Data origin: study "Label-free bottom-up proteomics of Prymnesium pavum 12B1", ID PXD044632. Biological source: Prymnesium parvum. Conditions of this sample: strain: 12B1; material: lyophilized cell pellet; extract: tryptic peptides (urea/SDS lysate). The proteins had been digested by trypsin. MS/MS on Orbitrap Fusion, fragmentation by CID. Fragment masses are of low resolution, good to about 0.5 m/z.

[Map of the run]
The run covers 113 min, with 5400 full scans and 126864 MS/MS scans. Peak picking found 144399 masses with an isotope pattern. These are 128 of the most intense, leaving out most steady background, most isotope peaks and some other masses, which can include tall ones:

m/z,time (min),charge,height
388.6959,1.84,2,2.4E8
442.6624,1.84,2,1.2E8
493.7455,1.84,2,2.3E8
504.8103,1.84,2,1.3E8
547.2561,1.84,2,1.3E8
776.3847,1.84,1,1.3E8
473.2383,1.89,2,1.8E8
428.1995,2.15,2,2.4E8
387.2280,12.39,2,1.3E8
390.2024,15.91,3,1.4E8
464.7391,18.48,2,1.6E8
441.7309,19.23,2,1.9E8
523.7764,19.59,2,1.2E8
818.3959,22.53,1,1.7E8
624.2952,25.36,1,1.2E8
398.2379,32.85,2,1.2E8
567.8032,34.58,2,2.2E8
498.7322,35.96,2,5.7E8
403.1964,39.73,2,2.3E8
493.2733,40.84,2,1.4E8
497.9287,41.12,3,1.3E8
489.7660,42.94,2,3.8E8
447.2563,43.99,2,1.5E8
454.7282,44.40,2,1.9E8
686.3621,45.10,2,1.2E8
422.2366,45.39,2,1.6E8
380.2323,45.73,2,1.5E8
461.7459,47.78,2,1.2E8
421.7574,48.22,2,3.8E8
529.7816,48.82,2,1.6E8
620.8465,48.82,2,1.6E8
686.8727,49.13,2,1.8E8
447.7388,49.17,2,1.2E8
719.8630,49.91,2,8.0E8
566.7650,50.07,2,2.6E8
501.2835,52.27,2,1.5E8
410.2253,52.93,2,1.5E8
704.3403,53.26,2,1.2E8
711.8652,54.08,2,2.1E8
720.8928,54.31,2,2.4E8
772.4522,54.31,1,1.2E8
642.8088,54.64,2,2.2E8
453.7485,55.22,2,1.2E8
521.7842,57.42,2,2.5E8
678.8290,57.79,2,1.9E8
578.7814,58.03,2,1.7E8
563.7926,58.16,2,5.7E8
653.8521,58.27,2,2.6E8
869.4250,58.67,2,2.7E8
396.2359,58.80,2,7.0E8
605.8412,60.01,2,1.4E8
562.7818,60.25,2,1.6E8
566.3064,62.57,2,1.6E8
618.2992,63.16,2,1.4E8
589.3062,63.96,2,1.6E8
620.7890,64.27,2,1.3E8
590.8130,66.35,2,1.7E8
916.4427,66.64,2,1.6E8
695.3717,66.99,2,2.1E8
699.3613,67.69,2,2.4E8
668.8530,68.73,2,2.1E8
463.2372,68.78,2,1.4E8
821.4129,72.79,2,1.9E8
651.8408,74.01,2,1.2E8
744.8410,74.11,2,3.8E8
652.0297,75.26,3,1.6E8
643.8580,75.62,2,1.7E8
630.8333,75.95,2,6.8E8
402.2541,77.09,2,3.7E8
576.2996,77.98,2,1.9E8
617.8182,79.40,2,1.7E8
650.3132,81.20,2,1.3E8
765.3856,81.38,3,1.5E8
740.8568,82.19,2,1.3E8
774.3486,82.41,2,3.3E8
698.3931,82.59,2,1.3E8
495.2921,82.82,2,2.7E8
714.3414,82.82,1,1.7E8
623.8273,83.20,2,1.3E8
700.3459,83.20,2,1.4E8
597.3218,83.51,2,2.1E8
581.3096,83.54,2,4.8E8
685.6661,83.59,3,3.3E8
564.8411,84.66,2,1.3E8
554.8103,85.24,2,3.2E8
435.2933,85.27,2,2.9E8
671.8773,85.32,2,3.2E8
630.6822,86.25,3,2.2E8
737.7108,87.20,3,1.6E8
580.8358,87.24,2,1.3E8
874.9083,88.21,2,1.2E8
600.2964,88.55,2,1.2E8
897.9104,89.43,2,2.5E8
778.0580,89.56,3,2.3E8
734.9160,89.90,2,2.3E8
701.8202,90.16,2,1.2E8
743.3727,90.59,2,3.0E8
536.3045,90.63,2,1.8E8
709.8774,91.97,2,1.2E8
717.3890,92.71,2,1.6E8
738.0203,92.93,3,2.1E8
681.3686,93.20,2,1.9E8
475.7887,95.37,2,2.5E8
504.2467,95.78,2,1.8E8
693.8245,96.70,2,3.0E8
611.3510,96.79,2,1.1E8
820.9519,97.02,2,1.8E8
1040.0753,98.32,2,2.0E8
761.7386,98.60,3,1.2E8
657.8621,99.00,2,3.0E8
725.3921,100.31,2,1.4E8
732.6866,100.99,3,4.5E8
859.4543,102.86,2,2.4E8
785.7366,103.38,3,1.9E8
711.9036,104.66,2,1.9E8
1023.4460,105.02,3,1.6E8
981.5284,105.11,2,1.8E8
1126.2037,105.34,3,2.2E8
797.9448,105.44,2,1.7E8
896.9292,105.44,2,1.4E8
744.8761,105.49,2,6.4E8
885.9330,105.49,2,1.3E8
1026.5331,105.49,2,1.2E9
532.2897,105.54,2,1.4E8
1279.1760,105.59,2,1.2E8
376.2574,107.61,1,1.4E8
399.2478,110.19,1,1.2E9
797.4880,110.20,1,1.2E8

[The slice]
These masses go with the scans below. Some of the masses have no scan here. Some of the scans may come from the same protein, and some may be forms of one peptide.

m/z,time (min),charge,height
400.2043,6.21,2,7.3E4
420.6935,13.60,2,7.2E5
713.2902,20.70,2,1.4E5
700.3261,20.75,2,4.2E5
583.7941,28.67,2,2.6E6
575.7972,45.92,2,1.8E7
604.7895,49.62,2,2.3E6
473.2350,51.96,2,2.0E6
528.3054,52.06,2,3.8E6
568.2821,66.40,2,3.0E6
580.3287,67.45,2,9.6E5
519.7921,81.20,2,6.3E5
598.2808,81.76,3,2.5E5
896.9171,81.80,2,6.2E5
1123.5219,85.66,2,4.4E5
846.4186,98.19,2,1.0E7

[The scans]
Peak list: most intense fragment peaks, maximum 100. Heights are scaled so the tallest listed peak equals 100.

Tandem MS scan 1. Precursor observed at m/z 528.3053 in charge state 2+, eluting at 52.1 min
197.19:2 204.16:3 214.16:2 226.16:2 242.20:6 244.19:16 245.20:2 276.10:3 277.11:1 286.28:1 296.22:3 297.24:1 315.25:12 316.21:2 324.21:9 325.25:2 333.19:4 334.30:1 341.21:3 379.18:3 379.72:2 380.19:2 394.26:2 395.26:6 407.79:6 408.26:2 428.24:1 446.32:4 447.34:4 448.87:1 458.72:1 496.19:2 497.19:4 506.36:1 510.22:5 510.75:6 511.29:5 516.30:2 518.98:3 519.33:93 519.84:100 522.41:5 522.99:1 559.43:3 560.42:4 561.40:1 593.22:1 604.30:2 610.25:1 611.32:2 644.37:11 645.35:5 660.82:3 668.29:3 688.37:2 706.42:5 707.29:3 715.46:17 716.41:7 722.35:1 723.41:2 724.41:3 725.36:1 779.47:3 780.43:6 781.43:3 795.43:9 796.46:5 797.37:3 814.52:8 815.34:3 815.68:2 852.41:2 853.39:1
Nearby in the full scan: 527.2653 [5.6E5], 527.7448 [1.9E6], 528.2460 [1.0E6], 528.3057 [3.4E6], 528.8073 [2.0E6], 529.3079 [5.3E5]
Proposed sequence: QLVADTIAPK
Probability: 99%
Source protein: TauD/TfdA-like domain-containing protein (AB1Y20_019247, A0AB34JVA2)
Labelled peaks:
- a2, 214.16
- b2, 242.20
- y2, 244.19
- y3, 315.25
- b3-NH3, 324.21
- b3, 341.21
- b4-H2O, 394.26
- b4-NH3, 395.26
- y8++, 407.79
- b5-NH3, 510.22
- precursor-H2O++, 519.33
- b6-NH3, 611.32
- y6, 644.37
- y6 isotope, 645.35
- y7, 715.46
- y7 isotope, 716.41
- b7-H2O, 723.41
- b7-NH3, 724.41
- b7-NH3 isotope, 725.36
- b8-NH3, 795.43
- y8, 814.52
- y8 isotope, 815.34

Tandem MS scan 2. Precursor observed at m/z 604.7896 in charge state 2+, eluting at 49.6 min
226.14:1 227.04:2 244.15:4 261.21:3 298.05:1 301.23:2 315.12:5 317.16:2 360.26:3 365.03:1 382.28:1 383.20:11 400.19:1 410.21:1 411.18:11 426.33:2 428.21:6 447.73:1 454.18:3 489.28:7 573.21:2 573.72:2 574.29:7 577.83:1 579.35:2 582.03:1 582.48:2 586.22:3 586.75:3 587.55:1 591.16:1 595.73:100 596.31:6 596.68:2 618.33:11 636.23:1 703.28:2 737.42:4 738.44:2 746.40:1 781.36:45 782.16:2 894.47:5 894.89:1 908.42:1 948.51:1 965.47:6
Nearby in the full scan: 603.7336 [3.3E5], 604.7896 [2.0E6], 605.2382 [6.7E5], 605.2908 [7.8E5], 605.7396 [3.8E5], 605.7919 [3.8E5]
Proposed sequence: QDAIYEEVNK
Probability: 99%
Source protein: TauD/TfdA-like domain-containing protein (AB1Y20_019247, A0AB34JVA2)
Labelled peaks:
- y2, 261.21
- b3, 315.12
- y3, 360.26
- b4-NH3, 411.18
- b4, 428.21
- y4, 489.28
- b5-H2O, 573.21
- b5-NH3, 574.29
- precursor-H2O++, 595.73
- y5, 618.33
- b6-NH3, 703.28
- y6, 781.36
- y7, 894.47
- y8, 965.47

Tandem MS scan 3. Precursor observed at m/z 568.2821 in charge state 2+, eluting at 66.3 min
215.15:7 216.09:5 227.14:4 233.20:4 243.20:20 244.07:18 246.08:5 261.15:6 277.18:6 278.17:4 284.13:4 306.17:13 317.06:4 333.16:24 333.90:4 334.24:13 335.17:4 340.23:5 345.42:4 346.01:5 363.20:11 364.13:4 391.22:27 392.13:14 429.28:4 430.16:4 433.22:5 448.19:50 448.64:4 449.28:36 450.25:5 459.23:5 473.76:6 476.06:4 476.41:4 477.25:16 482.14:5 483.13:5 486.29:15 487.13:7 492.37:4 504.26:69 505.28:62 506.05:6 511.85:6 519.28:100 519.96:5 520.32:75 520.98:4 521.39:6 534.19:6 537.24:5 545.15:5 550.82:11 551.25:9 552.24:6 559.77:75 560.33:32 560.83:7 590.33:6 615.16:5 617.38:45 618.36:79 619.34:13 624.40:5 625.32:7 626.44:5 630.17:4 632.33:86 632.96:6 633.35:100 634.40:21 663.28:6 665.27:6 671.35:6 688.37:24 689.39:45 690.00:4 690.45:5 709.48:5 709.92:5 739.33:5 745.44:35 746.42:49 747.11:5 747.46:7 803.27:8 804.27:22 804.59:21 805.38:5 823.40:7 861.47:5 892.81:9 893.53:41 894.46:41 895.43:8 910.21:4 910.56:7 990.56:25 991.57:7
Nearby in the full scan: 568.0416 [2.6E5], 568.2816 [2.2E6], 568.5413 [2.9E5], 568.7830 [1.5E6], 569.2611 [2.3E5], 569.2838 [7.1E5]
Proposed sequence: GGEFLIADGEK
Probability: 99%
Source protein: TauD/TfdA-like domain-containing protein (AB1Y20_019247, A0AB34JVA2)
Labelled peaks:
- b3, 244.07
- y3, 333.16
- a4, 363.20
- b4, 391.22
- y4, 448.19
- b5-H2O, 486.29
- b5-H2O isotope, 487.13
- b5, 504.26
- y5, 519.28
- precursor-H2O++, 559.77
- b6, 617.38
- y6, 632.33
- b7, 688.37
- y7, 745.44

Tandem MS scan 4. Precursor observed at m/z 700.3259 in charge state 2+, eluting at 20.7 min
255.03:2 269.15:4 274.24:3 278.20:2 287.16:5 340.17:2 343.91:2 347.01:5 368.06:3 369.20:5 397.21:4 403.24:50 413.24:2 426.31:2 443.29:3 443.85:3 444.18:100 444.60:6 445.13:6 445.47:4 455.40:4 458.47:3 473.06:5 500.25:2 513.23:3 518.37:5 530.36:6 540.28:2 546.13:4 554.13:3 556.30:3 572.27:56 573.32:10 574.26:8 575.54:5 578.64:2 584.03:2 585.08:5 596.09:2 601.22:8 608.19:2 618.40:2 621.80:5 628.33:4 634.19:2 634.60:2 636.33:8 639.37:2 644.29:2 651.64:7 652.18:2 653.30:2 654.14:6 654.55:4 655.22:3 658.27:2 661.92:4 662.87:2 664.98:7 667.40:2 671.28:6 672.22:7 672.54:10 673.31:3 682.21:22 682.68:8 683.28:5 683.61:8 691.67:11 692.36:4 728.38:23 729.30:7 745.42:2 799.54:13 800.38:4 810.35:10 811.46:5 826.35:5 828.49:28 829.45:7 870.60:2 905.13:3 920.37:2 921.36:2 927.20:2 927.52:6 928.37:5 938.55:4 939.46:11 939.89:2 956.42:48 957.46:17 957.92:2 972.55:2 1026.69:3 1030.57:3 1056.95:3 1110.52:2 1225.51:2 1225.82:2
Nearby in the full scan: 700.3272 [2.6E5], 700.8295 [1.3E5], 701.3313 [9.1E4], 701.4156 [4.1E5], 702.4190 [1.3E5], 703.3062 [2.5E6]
Proposed sequence: GSQAEQAGVQPGDR
Probability: 99%
Source protein: PDZ domain-containing protein (AB1Y20_010309, A0AB34K717)
Labelled peaks:
- b3-H2O, 255.03
- y4, 444.18
- y5, 572.27
- y5 isotope, 573.32
- b6, 601.22
- y6, 671.28
- b7, 672.22
- y7, 728.38
- y8, 799.54
- b9-H2O, 810.35
- b9-H2O isotope, 811.46
- b9, 828.49
- b9 isotope, 829.45
- y9, 927.52
- b10-NH3, 939.46
- b10, 956.42
- b10 isotope, 957.46
- b13, 1225.51

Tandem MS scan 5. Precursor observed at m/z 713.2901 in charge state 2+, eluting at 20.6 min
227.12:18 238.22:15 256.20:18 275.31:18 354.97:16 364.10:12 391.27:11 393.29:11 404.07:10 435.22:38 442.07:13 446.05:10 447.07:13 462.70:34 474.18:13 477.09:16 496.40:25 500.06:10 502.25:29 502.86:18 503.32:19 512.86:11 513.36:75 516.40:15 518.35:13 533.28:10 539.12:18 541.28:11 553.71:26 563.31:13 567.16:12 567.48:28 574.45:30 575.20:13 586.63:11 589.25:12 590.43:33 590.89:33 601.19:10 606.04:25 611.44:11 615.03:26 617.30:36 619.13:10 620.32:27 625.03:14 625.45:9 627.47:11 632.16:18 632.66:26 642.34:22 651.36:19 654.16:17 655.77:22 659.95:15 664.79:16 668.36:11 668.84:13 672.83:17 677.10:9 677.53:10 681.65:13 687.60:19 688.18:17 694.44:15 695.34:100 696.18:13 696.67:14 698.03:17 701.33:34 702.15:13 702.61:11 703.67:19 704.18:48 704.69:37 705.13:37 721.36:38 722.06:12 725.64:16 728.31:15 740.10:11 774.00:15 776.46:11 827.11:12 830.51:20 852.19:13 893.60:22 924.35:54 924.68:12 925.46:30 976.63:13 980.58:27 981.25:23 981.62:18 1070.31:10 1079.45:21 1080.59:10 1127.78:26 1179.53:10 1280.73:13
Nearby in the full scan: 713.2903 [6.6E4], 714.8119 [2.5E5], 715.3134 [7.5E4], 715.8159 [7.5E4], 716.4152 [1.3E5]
Proposed sequence: DAC[Carbamidomethyl]VSTADENESK
Probability: 99%
Source protein: PDZ domain-containing protein (AB1Y20_010309, A0AB34K717)
Labelled peaks:
- b4, 446.05
- y4, 477.09
- b5, 533.28
- y5-NH3, 589.25
- y5, 606.04
- y11++, 620.32
- precursor-H2O++, 704.18
- y6, 721.36
- y9, 980.58
- y10, 1079.45
- y10 isotope, 1080.59

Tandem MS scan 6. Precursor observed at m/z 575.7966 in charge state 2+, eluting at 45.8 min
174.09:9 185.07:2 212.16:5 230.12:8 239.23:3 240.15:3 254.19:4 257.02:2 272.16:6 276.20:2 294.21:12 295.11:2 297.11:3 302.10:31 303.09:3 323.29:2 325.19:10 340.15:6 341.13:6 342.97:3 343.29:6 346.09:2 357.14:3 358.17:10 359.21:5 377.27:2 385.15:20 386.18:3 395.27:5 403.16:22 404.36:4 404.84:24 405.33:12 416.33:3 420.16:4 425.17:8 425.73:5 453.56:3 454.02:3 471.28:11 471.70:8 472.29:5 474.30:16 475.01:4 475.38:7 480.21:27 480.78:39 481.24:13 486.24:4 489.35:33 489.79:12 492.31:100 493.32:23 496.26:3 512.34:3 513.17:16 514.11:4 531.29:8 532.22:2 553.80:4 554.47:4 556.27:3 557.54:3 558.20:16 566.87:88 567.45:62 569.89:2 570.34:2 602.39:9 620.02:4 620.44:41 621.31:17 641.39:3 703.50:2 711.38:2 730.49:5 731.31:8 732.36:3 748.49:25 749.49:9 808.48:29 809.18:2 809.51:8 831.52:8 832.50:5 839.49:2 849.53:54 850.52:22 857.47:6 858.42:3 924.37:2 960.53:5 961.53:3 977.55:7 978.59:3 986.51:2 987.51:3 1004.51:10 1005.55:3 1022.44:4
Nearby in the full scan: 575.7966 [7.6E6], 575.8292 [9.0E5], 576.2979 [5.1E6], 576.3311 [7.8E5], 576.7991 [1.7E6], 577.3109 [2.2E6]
Proposed sequence: [Acetyl]-MQTQKPTFK
Probability: 99%
Source protein: GTP-binding nuclear protein (AB1Y20_018428, A0AB34JPX6)
Labelled peaks:
- b1, 174.09
- y2-H2O, 276.20
- y2, 294.21
- b2, 302.10
- y3-H2O, 377.27
- b3-H2O, 385.15
- y3, 395.27
- b3, 403.16
- b3 isotope, 404.36
- y4-H2O, 474.30
- y8++, 489.35
- y4, 492.31
- y4 isotope, 493.32
- b4-H2O, 513.17
- b4-H2O isotope, 514.11
- b4, 531.29
- b4 isotope, 532.22
- precursor-H2O++, 566.87
- y5-H2O, 602.39
- y5, 620.44
- y5 isotope, 621.31
- b5-H2O, 641.39
- y6-H2O, 730.49
- y6, 748.49
- y6 isotope, 749.49
- y7-H2O, 831.52
- b7-H2O, 839.49
- y7, 849.53
- y7 isotope, 850.52
- b7, 857.47
- b7 isotope, 858.42
- y8-NH3, 960.53
- y8-NH3 isotope, 961.53
- y8, 977.55
- y8 isotope, 978.59
- b8-H2O, 986.51
- b8-NH3, 987.51
- b8, 1004.51
- b8 isotope, 1005.55

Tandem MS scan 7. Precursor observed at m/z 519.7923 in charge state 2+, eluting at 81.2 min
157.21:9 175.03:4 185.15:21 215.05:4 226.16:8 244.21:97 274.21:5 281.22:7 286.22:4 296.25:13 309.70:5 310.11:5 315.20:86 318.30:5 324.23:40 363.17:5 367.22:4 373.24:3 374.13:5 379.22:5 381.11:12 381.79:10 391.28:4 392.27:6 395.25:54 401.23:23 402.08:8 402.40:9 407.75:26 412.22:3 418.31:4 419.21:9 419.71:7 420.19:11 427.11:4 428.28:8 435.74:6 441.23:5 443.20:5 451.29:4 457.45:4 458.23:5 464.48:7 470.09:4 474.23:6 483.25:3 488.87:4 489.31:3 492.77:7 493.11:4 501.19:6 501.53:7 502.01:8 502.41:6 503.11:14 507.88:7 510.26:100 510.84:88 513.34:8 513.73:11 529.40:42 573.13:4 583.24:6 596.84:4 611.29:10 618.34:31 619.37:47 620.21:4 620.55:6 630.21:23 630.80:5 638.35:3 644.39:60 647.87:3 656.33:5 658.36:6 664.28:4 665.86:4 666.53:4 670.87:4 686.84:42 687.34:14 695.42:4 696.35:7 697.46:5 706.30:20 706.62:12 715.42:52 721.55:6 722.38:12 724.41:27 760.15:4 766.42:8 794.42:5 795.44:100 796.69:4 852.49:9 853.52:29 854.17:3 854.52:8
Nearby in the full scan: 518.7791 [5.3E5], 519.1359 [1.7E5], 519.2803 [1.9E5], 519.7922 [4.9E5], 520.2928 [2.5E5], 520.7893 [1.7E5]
Compared with scan 1, the neutral mass is about 17.03 Da lighter. Shared peaks include scan 1's y2, y3, y6, y7 and y8++. Shifted by that mass: scan 1's b3 to 324.23.
Proposed sequence: [Gln->pyro-Glu]-QLVADTIAPK
Probability: 99%
Source protein: TauD/TfdA-like domain-containing protein (AB1Y20_019247, A0AB34JVA2)
Labelled peaks:
- y2-H2O, 226.16
- y2, 244.21
- a3, 296.25
- y3, 315.20
- b3, 324.23
- a4, 367.22
- b4, 395.25
- y8++, 407.75
- y4, 428.28
- b5, 510.26
- precursor-H2O++, 510.84
- y5, 529.40
- b6, 611.29
- y6, 644.39
- y7, 715.42
- b7, 724.41
- b8, 795.44

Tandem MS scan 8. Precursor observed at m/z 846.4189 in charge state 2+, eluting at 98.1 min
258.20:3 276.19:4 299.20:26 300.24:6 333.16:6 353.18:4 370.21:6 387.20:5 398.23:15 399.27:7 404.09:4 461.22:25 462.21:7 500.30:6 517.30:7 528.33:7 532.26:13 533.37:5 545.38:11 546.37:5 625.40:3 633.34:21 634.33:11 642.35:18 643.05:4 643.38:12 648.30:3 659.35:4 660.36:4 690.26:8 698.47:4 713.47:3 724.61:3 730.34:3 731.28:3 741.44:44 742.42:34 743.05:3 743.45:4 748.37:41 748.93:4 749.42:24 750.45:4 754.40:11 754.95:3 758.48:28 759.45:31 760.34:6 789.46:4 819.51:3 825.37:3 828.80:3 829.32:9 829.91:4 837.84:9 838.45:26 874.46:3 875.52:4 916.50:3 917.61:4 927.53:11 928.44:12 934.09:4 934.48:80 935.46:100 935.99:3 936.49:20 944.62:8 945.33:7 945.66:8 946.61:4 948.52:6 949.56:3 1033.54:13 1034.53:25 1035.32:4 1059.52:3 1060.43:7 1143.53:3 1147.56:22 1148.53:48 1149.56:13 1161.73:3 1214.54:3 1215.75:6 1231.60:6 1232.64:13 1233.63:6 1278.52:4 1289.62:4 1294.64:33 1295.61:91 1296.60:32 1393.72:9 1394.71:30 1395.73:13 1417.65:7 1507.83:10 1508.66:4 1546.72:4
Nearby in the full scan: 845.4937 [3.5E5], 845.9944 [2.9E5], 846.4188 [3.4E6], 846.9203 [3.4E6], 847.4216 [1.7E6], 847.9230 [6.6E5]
Proposed sequence: GQLVFNVWDTAGQEK
Probability: 99%
Source protein: GTP-binding nuclear protein (AB1Y20_018428, A0AB34JPX6)
Labelled peaks:
- y2-H2O, 258.20
- y2, 276.19
- b3, 299.20
- a4, 370.21
- y3-NH3, 387.20
- b4, 398.23
- y3, 404.09
- y4, 461.22
- y4 isotope, 462.21
- b5-NH3, 528.33
- y5, 532.26
- y5 isotope, 533.37
- b5, 545.38
- b5 isotope, 546.37
- y6, 633.34
- y6 isotope, 634.33
- b6-NH3, 642.35
- b6, 659.35
- y7-H2O, 730.34
- b7-NH3, 741.44
- y7, 748.37
- b7, 758.48
- b8-NH3, 927.53
- y8, 934.48
- b8, 944.62
- y9, 1033.54
- b9, 1059.52
- b10-NH3, 1143.53
- y10, 1147.56
- b11-NH3, 1214.54
- b11, 1231.60
- y11, 1294.64
- y12, 1393.72

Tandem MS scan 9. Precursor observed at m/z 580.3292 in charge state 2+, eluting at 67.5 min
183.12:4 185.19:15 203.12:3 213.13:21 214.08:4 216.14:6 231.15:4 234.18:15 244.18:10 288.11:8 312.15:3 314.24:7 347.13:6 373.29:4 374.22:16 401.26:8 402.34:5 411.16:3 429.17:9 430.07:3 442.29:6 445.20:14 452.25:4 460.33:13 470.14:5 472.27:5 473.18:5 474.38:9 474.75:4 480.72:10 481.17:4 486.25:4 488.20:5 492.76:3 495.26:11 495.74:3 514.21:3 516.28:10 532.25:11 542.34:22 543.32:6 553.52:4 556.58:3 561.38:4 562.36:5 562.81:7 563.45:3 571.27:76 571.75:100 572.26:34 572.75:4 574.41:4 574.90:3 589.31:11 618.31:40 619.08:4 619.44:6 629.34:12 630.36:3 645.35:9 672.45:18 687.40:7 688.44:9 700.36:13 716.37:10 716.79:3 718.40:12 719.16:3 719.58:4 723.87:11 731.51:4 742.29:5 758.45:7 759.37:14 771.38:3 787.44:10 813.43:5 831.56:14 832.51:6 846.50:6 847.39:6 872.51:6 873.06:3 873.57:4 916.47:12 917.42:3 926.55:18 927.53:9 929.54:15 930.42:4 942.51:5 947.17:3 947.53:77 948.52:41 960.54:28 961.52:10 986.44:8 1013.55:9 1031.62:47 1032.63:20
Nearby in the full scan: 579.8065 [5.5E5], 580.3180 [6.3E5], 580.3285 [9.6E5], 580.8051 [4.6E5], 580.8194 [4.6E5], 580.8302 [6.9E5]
Proposed sequence: KAELEELLSK
Probability: 99%
Source protein: TauD/TfdA-like domain-containing protein (AB1Y20_019247, A0AB34JVA2)
Labelled peaks:
- b2-NH3, 183.12
- y2-H2O, 216.14
- y2, 234.18
- b3-NH3, 312.15
- y4, 460.33
- y8++, 480.72
- y9++, 516.28
- precursor-H2O++, 571.75
- y5, 589.31
- b6, 700.36
- y6, 718.40
- b7, 813.43
- y7, 831.56
- y7 isotope, 832.51
- b8, 926.55
- b8 isotope, 927.53
- y8-H2O, 942.51
- y8, 960.54
- y8 isotope, 961.52
- b9, 1013.55
- y9, 1031.62
- y9 isotope, 1032.63

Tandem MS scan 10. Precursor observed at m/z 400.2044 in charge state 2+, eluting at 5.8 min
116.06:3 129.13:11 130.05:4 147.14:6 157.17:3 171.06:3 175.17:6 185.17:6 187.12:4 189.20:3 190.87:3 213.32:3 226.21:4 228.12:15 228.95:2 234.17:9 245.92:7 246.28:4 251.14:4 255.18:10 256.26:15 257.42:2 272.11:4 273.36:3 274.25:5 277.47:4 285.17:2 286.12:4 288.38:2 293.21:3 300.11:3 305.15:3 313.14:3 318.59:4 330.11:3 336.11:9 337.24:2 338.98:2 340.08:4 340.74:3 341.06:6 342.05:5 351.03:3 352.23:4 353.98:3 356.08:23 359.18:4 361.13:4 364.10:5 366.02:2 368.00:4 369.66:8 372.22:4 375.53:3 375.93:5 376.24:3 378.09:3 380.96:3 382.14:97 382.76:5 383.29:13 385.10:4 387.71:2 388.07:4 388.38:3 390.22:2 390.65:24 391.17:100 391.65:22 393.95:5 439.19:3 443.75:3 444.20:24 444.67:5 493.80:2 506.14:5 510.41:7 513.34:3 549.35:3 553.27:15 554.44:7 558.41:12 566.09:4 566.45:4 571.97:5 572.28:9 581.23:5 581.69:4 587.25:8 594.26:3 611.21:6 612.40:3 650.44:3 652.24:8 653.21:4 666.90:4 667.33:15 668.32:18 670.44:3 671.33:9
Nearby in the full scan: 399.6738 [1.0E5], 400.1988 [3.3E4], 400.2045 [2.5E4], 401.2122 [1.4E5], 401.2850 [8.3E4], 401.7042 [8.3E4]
Against scan 4, the neutral mass is about 600.24 Da lighter. Shared peaks include that scan's y4, y5 and y6. Moved by the same mass: that scan's b9 to 228.12 (b3 here), b10 to 356.08 (b4 here).
Proposed sequence: AGVQPGDR
Probability: 60%
Source protein: PDZ domain-containing protein (AB1Y20_010309, A0AB34K717), if the peptide is right
Labelled peaks:
- b2, 129.13
- y1, 175.17
- b3, 228.12
- y6++, 336.11
- b4, 356.08
- precursor-H2O++, 391.17
- y4, 444.20
- y5, 572.28
- y6, 671.33

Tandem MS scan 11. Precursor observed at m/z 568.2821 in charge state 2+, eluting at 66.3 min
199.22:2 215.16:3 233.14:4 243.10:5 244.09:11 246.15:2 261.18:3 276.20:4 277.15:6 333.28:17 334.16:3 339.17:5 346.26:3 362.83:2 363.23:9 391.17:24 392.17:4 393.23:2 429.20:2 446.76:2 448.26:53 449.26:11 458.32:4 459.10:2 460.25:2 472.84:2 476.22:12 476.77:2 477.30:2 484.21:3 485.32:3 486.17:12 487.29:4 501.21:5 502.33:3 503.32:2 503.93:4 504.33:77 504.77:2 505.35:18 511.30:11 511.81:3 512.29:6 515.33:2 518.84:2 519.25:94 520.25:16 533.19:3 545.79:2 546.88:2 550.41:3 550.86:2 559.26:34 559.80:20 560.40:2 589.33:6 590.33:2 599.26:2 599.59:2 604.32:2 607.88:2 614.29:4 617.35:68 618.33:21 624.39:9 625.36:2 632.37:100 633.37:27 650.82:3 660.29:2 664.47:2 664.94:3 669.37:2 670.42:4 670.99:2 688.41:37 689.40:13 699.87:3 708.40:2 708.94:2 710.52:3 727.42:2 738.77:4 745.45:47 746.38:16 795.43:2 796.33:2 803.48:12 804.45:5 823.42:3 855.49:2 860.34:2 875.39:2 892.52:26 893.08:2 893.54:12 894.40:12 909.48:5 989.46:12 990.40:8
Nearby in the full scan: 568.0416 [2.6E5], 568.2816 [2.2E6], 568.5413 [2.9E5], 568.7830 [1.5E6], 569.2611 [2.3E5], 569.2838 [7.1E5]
Same precursor as scan 3 and at about the same time. Shared peaks include that scan's b5, b6, b7, y3, y4, y5, y6 and y7.
Proposed sequence: GGEFLIADGEK
Probability: 99%
Source protein: TauD/TfdA-like domain-containing protein (AB1Y20_019247, A0AB34JVA2)
Labelled peaks:
- b3, 244.09
- y2, 276.20
- y3, 333.28
- a4, 363.23
- b4, 391.17
- b4 isotope, 392.17
- y4, 448.26
- y4 isotope, 449.26
- b5-H2O, 486.17
- b5-H2O isotope, 487.29
- y5-H2O, 501.21
- b5, 504.33
- y9++, 511.30
- y5, 519.25
- y5 isotope, 520.25
- precursor-H2O++, 559.26
- a6, 589.33
- b6-H2O, 599.26
- y6-H2O, 614.29
- b6, 617.35
- b6 isotope, 618.33
- y6, 632.37
- y6 isotope, 633.37
- b7-H2O, 670.42
- b7, 688.41
- b7 isotope, 689.40
- y7, 745.45
- y7 isotope, 746.38
- b8, 803.48
- b8 isotope, 804.45
- y8, 892.52
- b10, 989.46
- b10 isotope, 990.40

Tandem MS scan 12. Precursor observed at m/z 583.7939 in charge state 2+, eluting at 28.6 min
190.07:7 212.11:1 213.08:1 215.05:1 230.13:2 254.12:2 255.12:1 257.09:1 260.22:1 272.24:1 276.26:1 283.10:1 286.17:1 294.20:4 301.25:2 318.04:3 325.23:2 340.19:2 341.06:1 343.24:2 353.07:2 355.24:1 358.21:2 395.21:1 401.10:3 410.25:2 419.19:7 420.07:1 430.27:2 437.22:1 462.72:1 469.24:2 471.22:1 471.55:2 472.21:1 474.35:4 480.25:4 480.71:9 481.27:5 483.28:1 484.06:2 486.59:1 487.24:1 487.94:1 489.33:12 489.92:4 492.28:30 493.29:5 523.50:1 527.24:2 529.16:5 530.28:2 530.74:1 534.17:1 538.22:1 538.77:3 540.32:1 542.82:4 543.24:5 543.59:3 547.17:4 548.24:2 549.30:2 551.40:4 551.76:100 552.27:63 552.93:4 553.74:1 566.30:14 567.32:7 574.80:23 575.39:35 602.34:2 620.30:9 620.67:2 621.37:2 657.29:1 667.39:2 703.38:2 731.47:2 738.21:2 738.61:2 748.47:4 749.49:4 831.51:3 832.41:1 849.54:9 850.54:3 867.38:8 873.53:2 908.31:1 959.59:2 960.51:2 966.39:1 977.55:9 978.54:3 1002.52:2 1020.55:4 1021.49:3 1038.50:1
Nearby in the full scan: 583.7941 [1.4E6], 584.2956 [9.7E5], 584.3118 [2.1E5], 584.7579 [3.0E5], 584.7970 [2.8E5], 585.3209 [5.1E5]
Relative to scan 6, this peptide measures about 15.99 Da heavier. Recurring here: scan 6's y2, y4, y5, y6, y7, y8 and y8++. Shifted by that mass: scan 6's b1 to 190.07, b2 to 318.04, b3 to 419.19, b4 to 547.17, b7 to 873.53.
Proposed sequence: [Acetyl]-M[Oxidation]QTQKPTFK
Probability: 99%
Source protein: GTP-binding nuclear protein (AB1Y20_018428, A0AB34JPX6)
Labelled peaks:
- b1, 190.07
- y2, 294.20
- b2-NH3, 301.25
- b2, 318.04
- b3-H2O, 401.10
- b3, 419.19
- b3 isotope, 420.07
- y4-H2O, 474.35
- y8++, 489.33
- y4, 492.28
- y4 isotope, 493.29
- b4-H2O, 529.16
- b4, 547.17
- b4 isotope, 548.24
- precursor-H2O++, 574.80
- y5, 620.30
- y6, 748.47
- y7-H2O, 831.51
- y7-H2O isotope, 832.41
- y7, 849.54
- y7 isotope, 850.54
- b7, 873.53
- y8, 977.55
- y8 isotope, 978.54
- b8-H2O, 1002.52
- b8, 1020.55
- b8 isotope, 1021.49

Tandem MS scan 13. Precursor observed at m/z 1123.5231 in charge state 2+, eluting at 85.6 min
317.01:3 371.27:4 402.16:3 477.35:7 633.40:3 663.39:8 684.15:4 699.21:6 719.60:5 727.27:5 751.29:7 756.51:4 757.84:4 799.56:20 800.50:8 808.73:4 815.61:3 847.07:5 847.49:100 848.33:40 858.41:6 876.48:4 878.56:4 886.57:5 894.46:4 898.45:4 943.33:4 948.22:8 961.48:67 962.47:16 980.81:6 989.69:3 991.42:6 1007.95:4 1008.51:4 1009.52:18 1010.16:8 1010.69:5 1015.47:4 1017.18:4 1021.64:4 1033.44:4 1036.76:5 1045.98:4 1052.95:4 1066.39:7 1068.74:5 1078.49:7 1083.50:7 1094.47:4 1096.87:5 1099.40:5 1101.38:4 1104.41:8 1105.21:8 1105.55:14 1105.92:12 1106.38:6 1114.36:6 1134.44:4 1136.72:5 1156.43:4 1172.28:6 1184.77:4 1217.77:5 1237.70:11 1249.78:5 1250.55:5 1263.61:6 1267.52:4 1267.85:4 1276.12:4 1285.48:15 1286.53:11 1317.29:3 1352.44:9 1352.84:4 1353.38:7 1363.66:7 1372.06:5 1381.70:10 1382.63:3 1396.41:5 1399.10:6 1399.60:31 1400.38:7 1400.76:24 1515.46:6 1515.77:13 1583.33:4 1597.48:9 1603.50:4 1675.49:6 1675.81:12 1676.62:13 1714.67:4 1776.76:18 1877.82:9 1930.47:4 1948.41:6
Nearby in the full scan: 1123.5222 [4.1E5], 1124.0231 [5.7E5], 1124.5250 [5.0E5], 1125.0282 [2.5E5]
Proposed sequence: ILAATTC[Carbamidomethyl]YDIYNPSGEC[Carbamidomethyl]VAK
Probability: 99%
Source protein: Phospholipid scramblase (AB1Y20_006117, A0AB34J527)
Labelled peaks:
- y4, 477.35
- y6, 663.39
- y8, 847.49
- y8 isotope, 848.33
- b8-H2O, 876.48
- b8, 894.46
- y9, 961.48
- y9 isotope, 962.47
- b9-H2O, 991.42
- b9, 1009.52
- b10-NH3, 1105.55
- y11, 1237.70
- b11, 1285.48
- b11 isotope, 1286.53
- b12-H2O, 1381.70
- b12, 1399.60
- y13, 1515.77
- y14, 1675.81
- y14 isotope, 1676.62
- y15, 1776.76
- y16, 1877.82

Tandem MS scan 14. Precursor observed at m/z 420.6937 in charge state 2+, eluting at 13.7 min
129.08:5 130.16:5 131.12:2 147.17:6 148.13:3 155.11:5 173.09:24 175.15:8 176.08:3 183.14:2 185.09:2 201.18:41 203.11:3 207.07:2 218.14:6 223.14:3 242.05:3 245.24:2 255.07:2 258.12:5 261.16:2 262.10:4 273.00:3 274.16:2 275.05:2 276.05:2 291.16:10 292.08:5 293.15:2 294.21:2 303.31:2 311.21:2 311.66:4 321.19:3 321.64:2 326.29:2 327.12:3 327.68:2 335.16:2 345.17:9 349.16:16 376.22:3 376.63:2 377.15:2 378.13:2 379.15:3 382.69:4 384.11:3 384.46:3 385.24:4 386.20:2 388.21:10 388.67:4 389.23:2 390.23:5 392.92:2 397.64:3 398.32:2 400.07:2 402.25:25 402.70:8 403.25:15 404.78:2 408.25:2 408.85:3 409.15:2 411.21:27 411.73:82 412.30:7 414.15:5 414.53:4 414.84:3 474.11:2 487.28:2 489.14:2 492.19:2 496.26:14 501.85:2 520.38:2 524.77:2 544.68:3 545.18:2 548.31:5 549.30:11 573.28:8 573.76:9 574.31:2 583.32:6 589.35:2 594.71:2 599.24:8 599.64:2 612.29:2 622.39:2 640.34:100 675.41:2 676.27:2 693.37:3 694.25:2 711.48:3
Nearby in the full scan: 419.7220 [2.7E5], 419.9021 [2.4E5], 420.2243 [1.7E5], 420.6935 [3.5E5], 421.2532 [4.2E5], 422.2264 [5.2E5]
Proposed sequence: AEGSFSSR
Probability: 99%
Source protein: Phospholipid scramblase (AB1Y20_006117, A0AB34J527)
Labelled peaks:
- a2, 173.09
- y1, 175.15
- b2-H2O, 183.14
- b2, 201.18
- b3, 258.12
- y2, 262.10
- b4-H2O, 327.12
- b4, 345.17
- y3, 349.16
- precursor-H2O++, 411.73
- b5, 492.19
- y4, 496.26
- y5, 583.32
- y6, 640.34

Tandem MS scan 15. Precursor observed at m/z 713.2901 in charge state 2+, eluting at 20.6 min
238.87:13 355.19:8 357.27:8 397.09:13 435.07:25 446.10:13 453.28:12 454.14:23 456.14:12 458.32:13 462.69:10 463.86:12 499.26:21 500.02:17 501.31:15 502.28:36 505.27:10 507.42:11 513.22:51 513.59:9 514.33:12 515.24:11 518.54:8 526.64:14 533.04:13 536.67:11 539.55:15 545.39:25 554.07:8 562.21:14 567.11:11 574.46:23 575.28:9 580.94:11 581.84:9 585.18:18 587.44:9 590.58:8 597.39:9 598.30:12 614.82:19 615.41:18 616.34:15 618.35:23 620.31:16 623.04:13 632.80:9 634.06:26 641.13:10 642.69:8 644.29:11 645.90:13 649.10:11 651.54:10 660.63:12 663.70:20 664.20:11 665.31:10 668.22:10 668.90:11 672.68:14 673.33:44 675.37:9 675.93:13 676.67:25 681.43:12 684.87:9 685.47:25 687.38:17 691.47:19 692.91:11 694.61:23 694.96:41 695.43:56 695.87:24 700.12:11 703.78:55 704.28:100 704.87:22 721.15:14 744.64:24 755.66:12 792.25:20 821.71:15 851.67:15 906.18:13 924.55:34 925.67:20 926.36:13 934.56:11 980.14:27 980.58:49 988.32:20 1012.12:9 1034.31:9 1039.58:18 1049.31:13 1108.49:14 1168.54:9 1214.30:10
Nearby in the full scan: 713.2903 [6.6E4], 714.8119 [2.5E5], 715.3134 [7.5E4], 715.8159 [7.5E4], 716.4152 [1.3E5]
Same precursor as scan 5 and at about the same time. Shared peaks include that scan's b4, b5, y6 and y9.
Proposed sequence: DAC[Carbamidomethyl]VSTADENESK
Probability: 90%
Source protein: PDZ domain-containing protein (AB1Y20_010309, A0AB34K717)
Labelled peaks:
- b4, 446.10
- b5, 533.04
- b6, 634.06
- precursor-H2O++, 704.28
- y6, 721.15
- y7, 792.25
- y9, 980.58

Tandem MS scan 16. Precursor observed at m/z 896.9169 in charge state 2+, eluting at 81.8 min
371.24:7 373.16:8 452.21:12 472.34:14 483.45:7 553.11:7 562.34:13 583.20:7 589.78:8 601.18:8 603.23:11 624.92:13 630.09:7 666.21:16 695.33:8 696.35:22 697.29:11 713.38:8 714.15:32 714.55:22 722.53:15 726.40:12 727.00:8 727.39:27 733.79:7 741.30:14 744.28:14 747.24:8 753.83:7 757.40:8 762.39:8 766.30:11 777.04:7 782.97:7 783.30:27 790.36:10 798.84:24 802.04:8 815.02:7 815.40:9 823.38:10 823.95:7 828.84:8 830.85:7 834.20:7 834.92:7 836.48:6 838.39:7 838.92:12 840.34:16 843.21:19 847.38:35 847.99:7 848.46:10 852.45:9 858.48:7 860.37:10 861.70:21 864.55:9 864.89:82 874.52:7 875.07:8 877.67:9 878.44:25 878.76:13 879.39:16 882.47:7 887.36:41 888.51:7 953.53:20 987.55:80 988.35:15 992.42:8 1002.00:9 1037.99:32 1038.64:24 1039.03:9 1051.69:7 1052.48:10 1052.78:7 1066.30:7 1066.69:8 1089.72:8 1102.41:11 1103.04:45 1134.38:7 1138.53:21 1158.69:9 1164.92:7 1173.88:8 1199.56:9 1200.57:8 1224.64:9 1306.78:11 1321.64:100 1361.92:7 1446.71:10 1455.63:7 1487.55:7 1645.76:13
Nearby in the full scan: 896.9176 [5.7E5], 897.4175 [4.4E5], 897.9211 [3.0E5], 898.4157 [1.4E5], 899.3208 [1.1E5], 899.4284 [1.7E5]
Proposed sequence: VPM[Oxidation]QPGDVLLC[Carbamidomethyl]DNYR
Probability: 99%
Source protein: TauD/TfdA-like domain-containing protein (AB1Y20_019247, A0AB34JVA2)
Labelled peaks:
- y3, 452.21
- b4, 472.34
- y5, 727.39
- b7, 741.30
- y13++, 798.84
- b8-NH3 or y6-NH3, 823.38
- y6 or b8, 840.34
- y14++, 847.38
- y7 or b9, 953.53
- y8, 1052.48
- b10, 1066.69
- y10, 1224.64
- y11, 1321.64
- b13, 1455.63

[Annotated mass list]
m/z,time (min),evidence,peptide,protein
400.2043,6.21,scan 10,AGVQPGDR (uncertain),"PDZ domain-containing protein (A0AB34K717), if the peptide is right"
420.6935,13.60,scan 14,AEGSFSSR,Phospholipid scramblase (A0AB34J527)
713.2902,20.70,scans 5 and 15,DAC[Carbamidomethyl]VSTADENESK,PDZ domain-containing protein (A0AB34K717)
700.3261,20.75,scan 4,GSQAEQAGVQPGDR,PDZ domain-containing protein (A0AB34K717)
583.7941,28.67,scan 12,[Acetyl]-M[Oxidation]QTQKPTFK,GTP-binding nuclear protein (A0AB34JPX6)
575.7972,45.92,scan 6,[Acetyl]-MQTQKPTFK,GTP-binding nuclear protein (A0AB34JPX6)
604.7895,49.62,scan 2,QDAIYEEVNK,TauD/TfdA-like domain-containing protein (A0AB34JVA2)
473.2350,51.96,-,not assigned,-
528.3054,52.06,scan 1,QLVADTIAPK,TauD/TfdA-like domain-containing protein (A0AB34JVA2)
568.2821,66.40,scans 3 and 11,GGEFLIADGEK,TauD/TfdA-like domain-containing protein (A0AB34JVA2)
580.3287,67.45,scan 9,KAELEELLSK,TauD/TfdA-like domain-containing protein (A0AB34JVA2)
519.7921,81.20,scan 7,[Gln->pyro-Glu]-QLVADTIAPK,TauD/TfdA-like domain-containing protein (A0AB34JVA2)
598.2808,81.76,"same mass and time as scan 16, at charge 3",VPM[Oxidation]QPGDVLLC[Carbamidomethyl]DNYR,TauD/TfdA-like domain-containing protein (A0AB34JVA2)
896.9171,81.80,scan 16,VPM[Oxidation]QPGDVLLC[Carbamidomethyl]DNYR,TauD/TfdA-like domain-containing protein (A0AB34JVA2)
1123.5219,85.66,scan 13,ILAATTC[Carbamidomethyl]YDIYNPSGEC[Carbamidomethyl]VAK,Phospholipid scramblase (A0AB34J527)
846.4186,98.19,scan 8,GQLVFNVWDTAGQEK,GTP-binding nuclear protein (A0AB34JPX6)

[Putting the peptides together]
- Scans 1, 2, 3, 7, 9, 11 and 16: 5 peptides of TauD/TfdA-like domain-containing protein (AB1Y20_019247, A0AB34JVA2). These scans cover residues 113-122, 168-177, 212-222, 269-278 and 371-385 of its 431 residues.
- Scans 4, 5 and 15: 2 peptides of PDZ domain-containing protein (AB1Y20_010309, A0AB34K717). These scans cover residues 31-43 and 81-94 of its 146 residues. Scan 10 may belong here too.
- Scans 6, 8 and 12: 2 peptides of GTP-binding nuclear protein (AB1Y20_018428, A0AB34JPX6). These scans cover residues 1-9 and 54-68 of its 213 residues.
- Scans 13 and 14: 2 peptides of Phospholipid scramblase (AB1Y20_006117, A0AB34J527). These scans cover residues 130-149 and 177-184 of its 248 residues.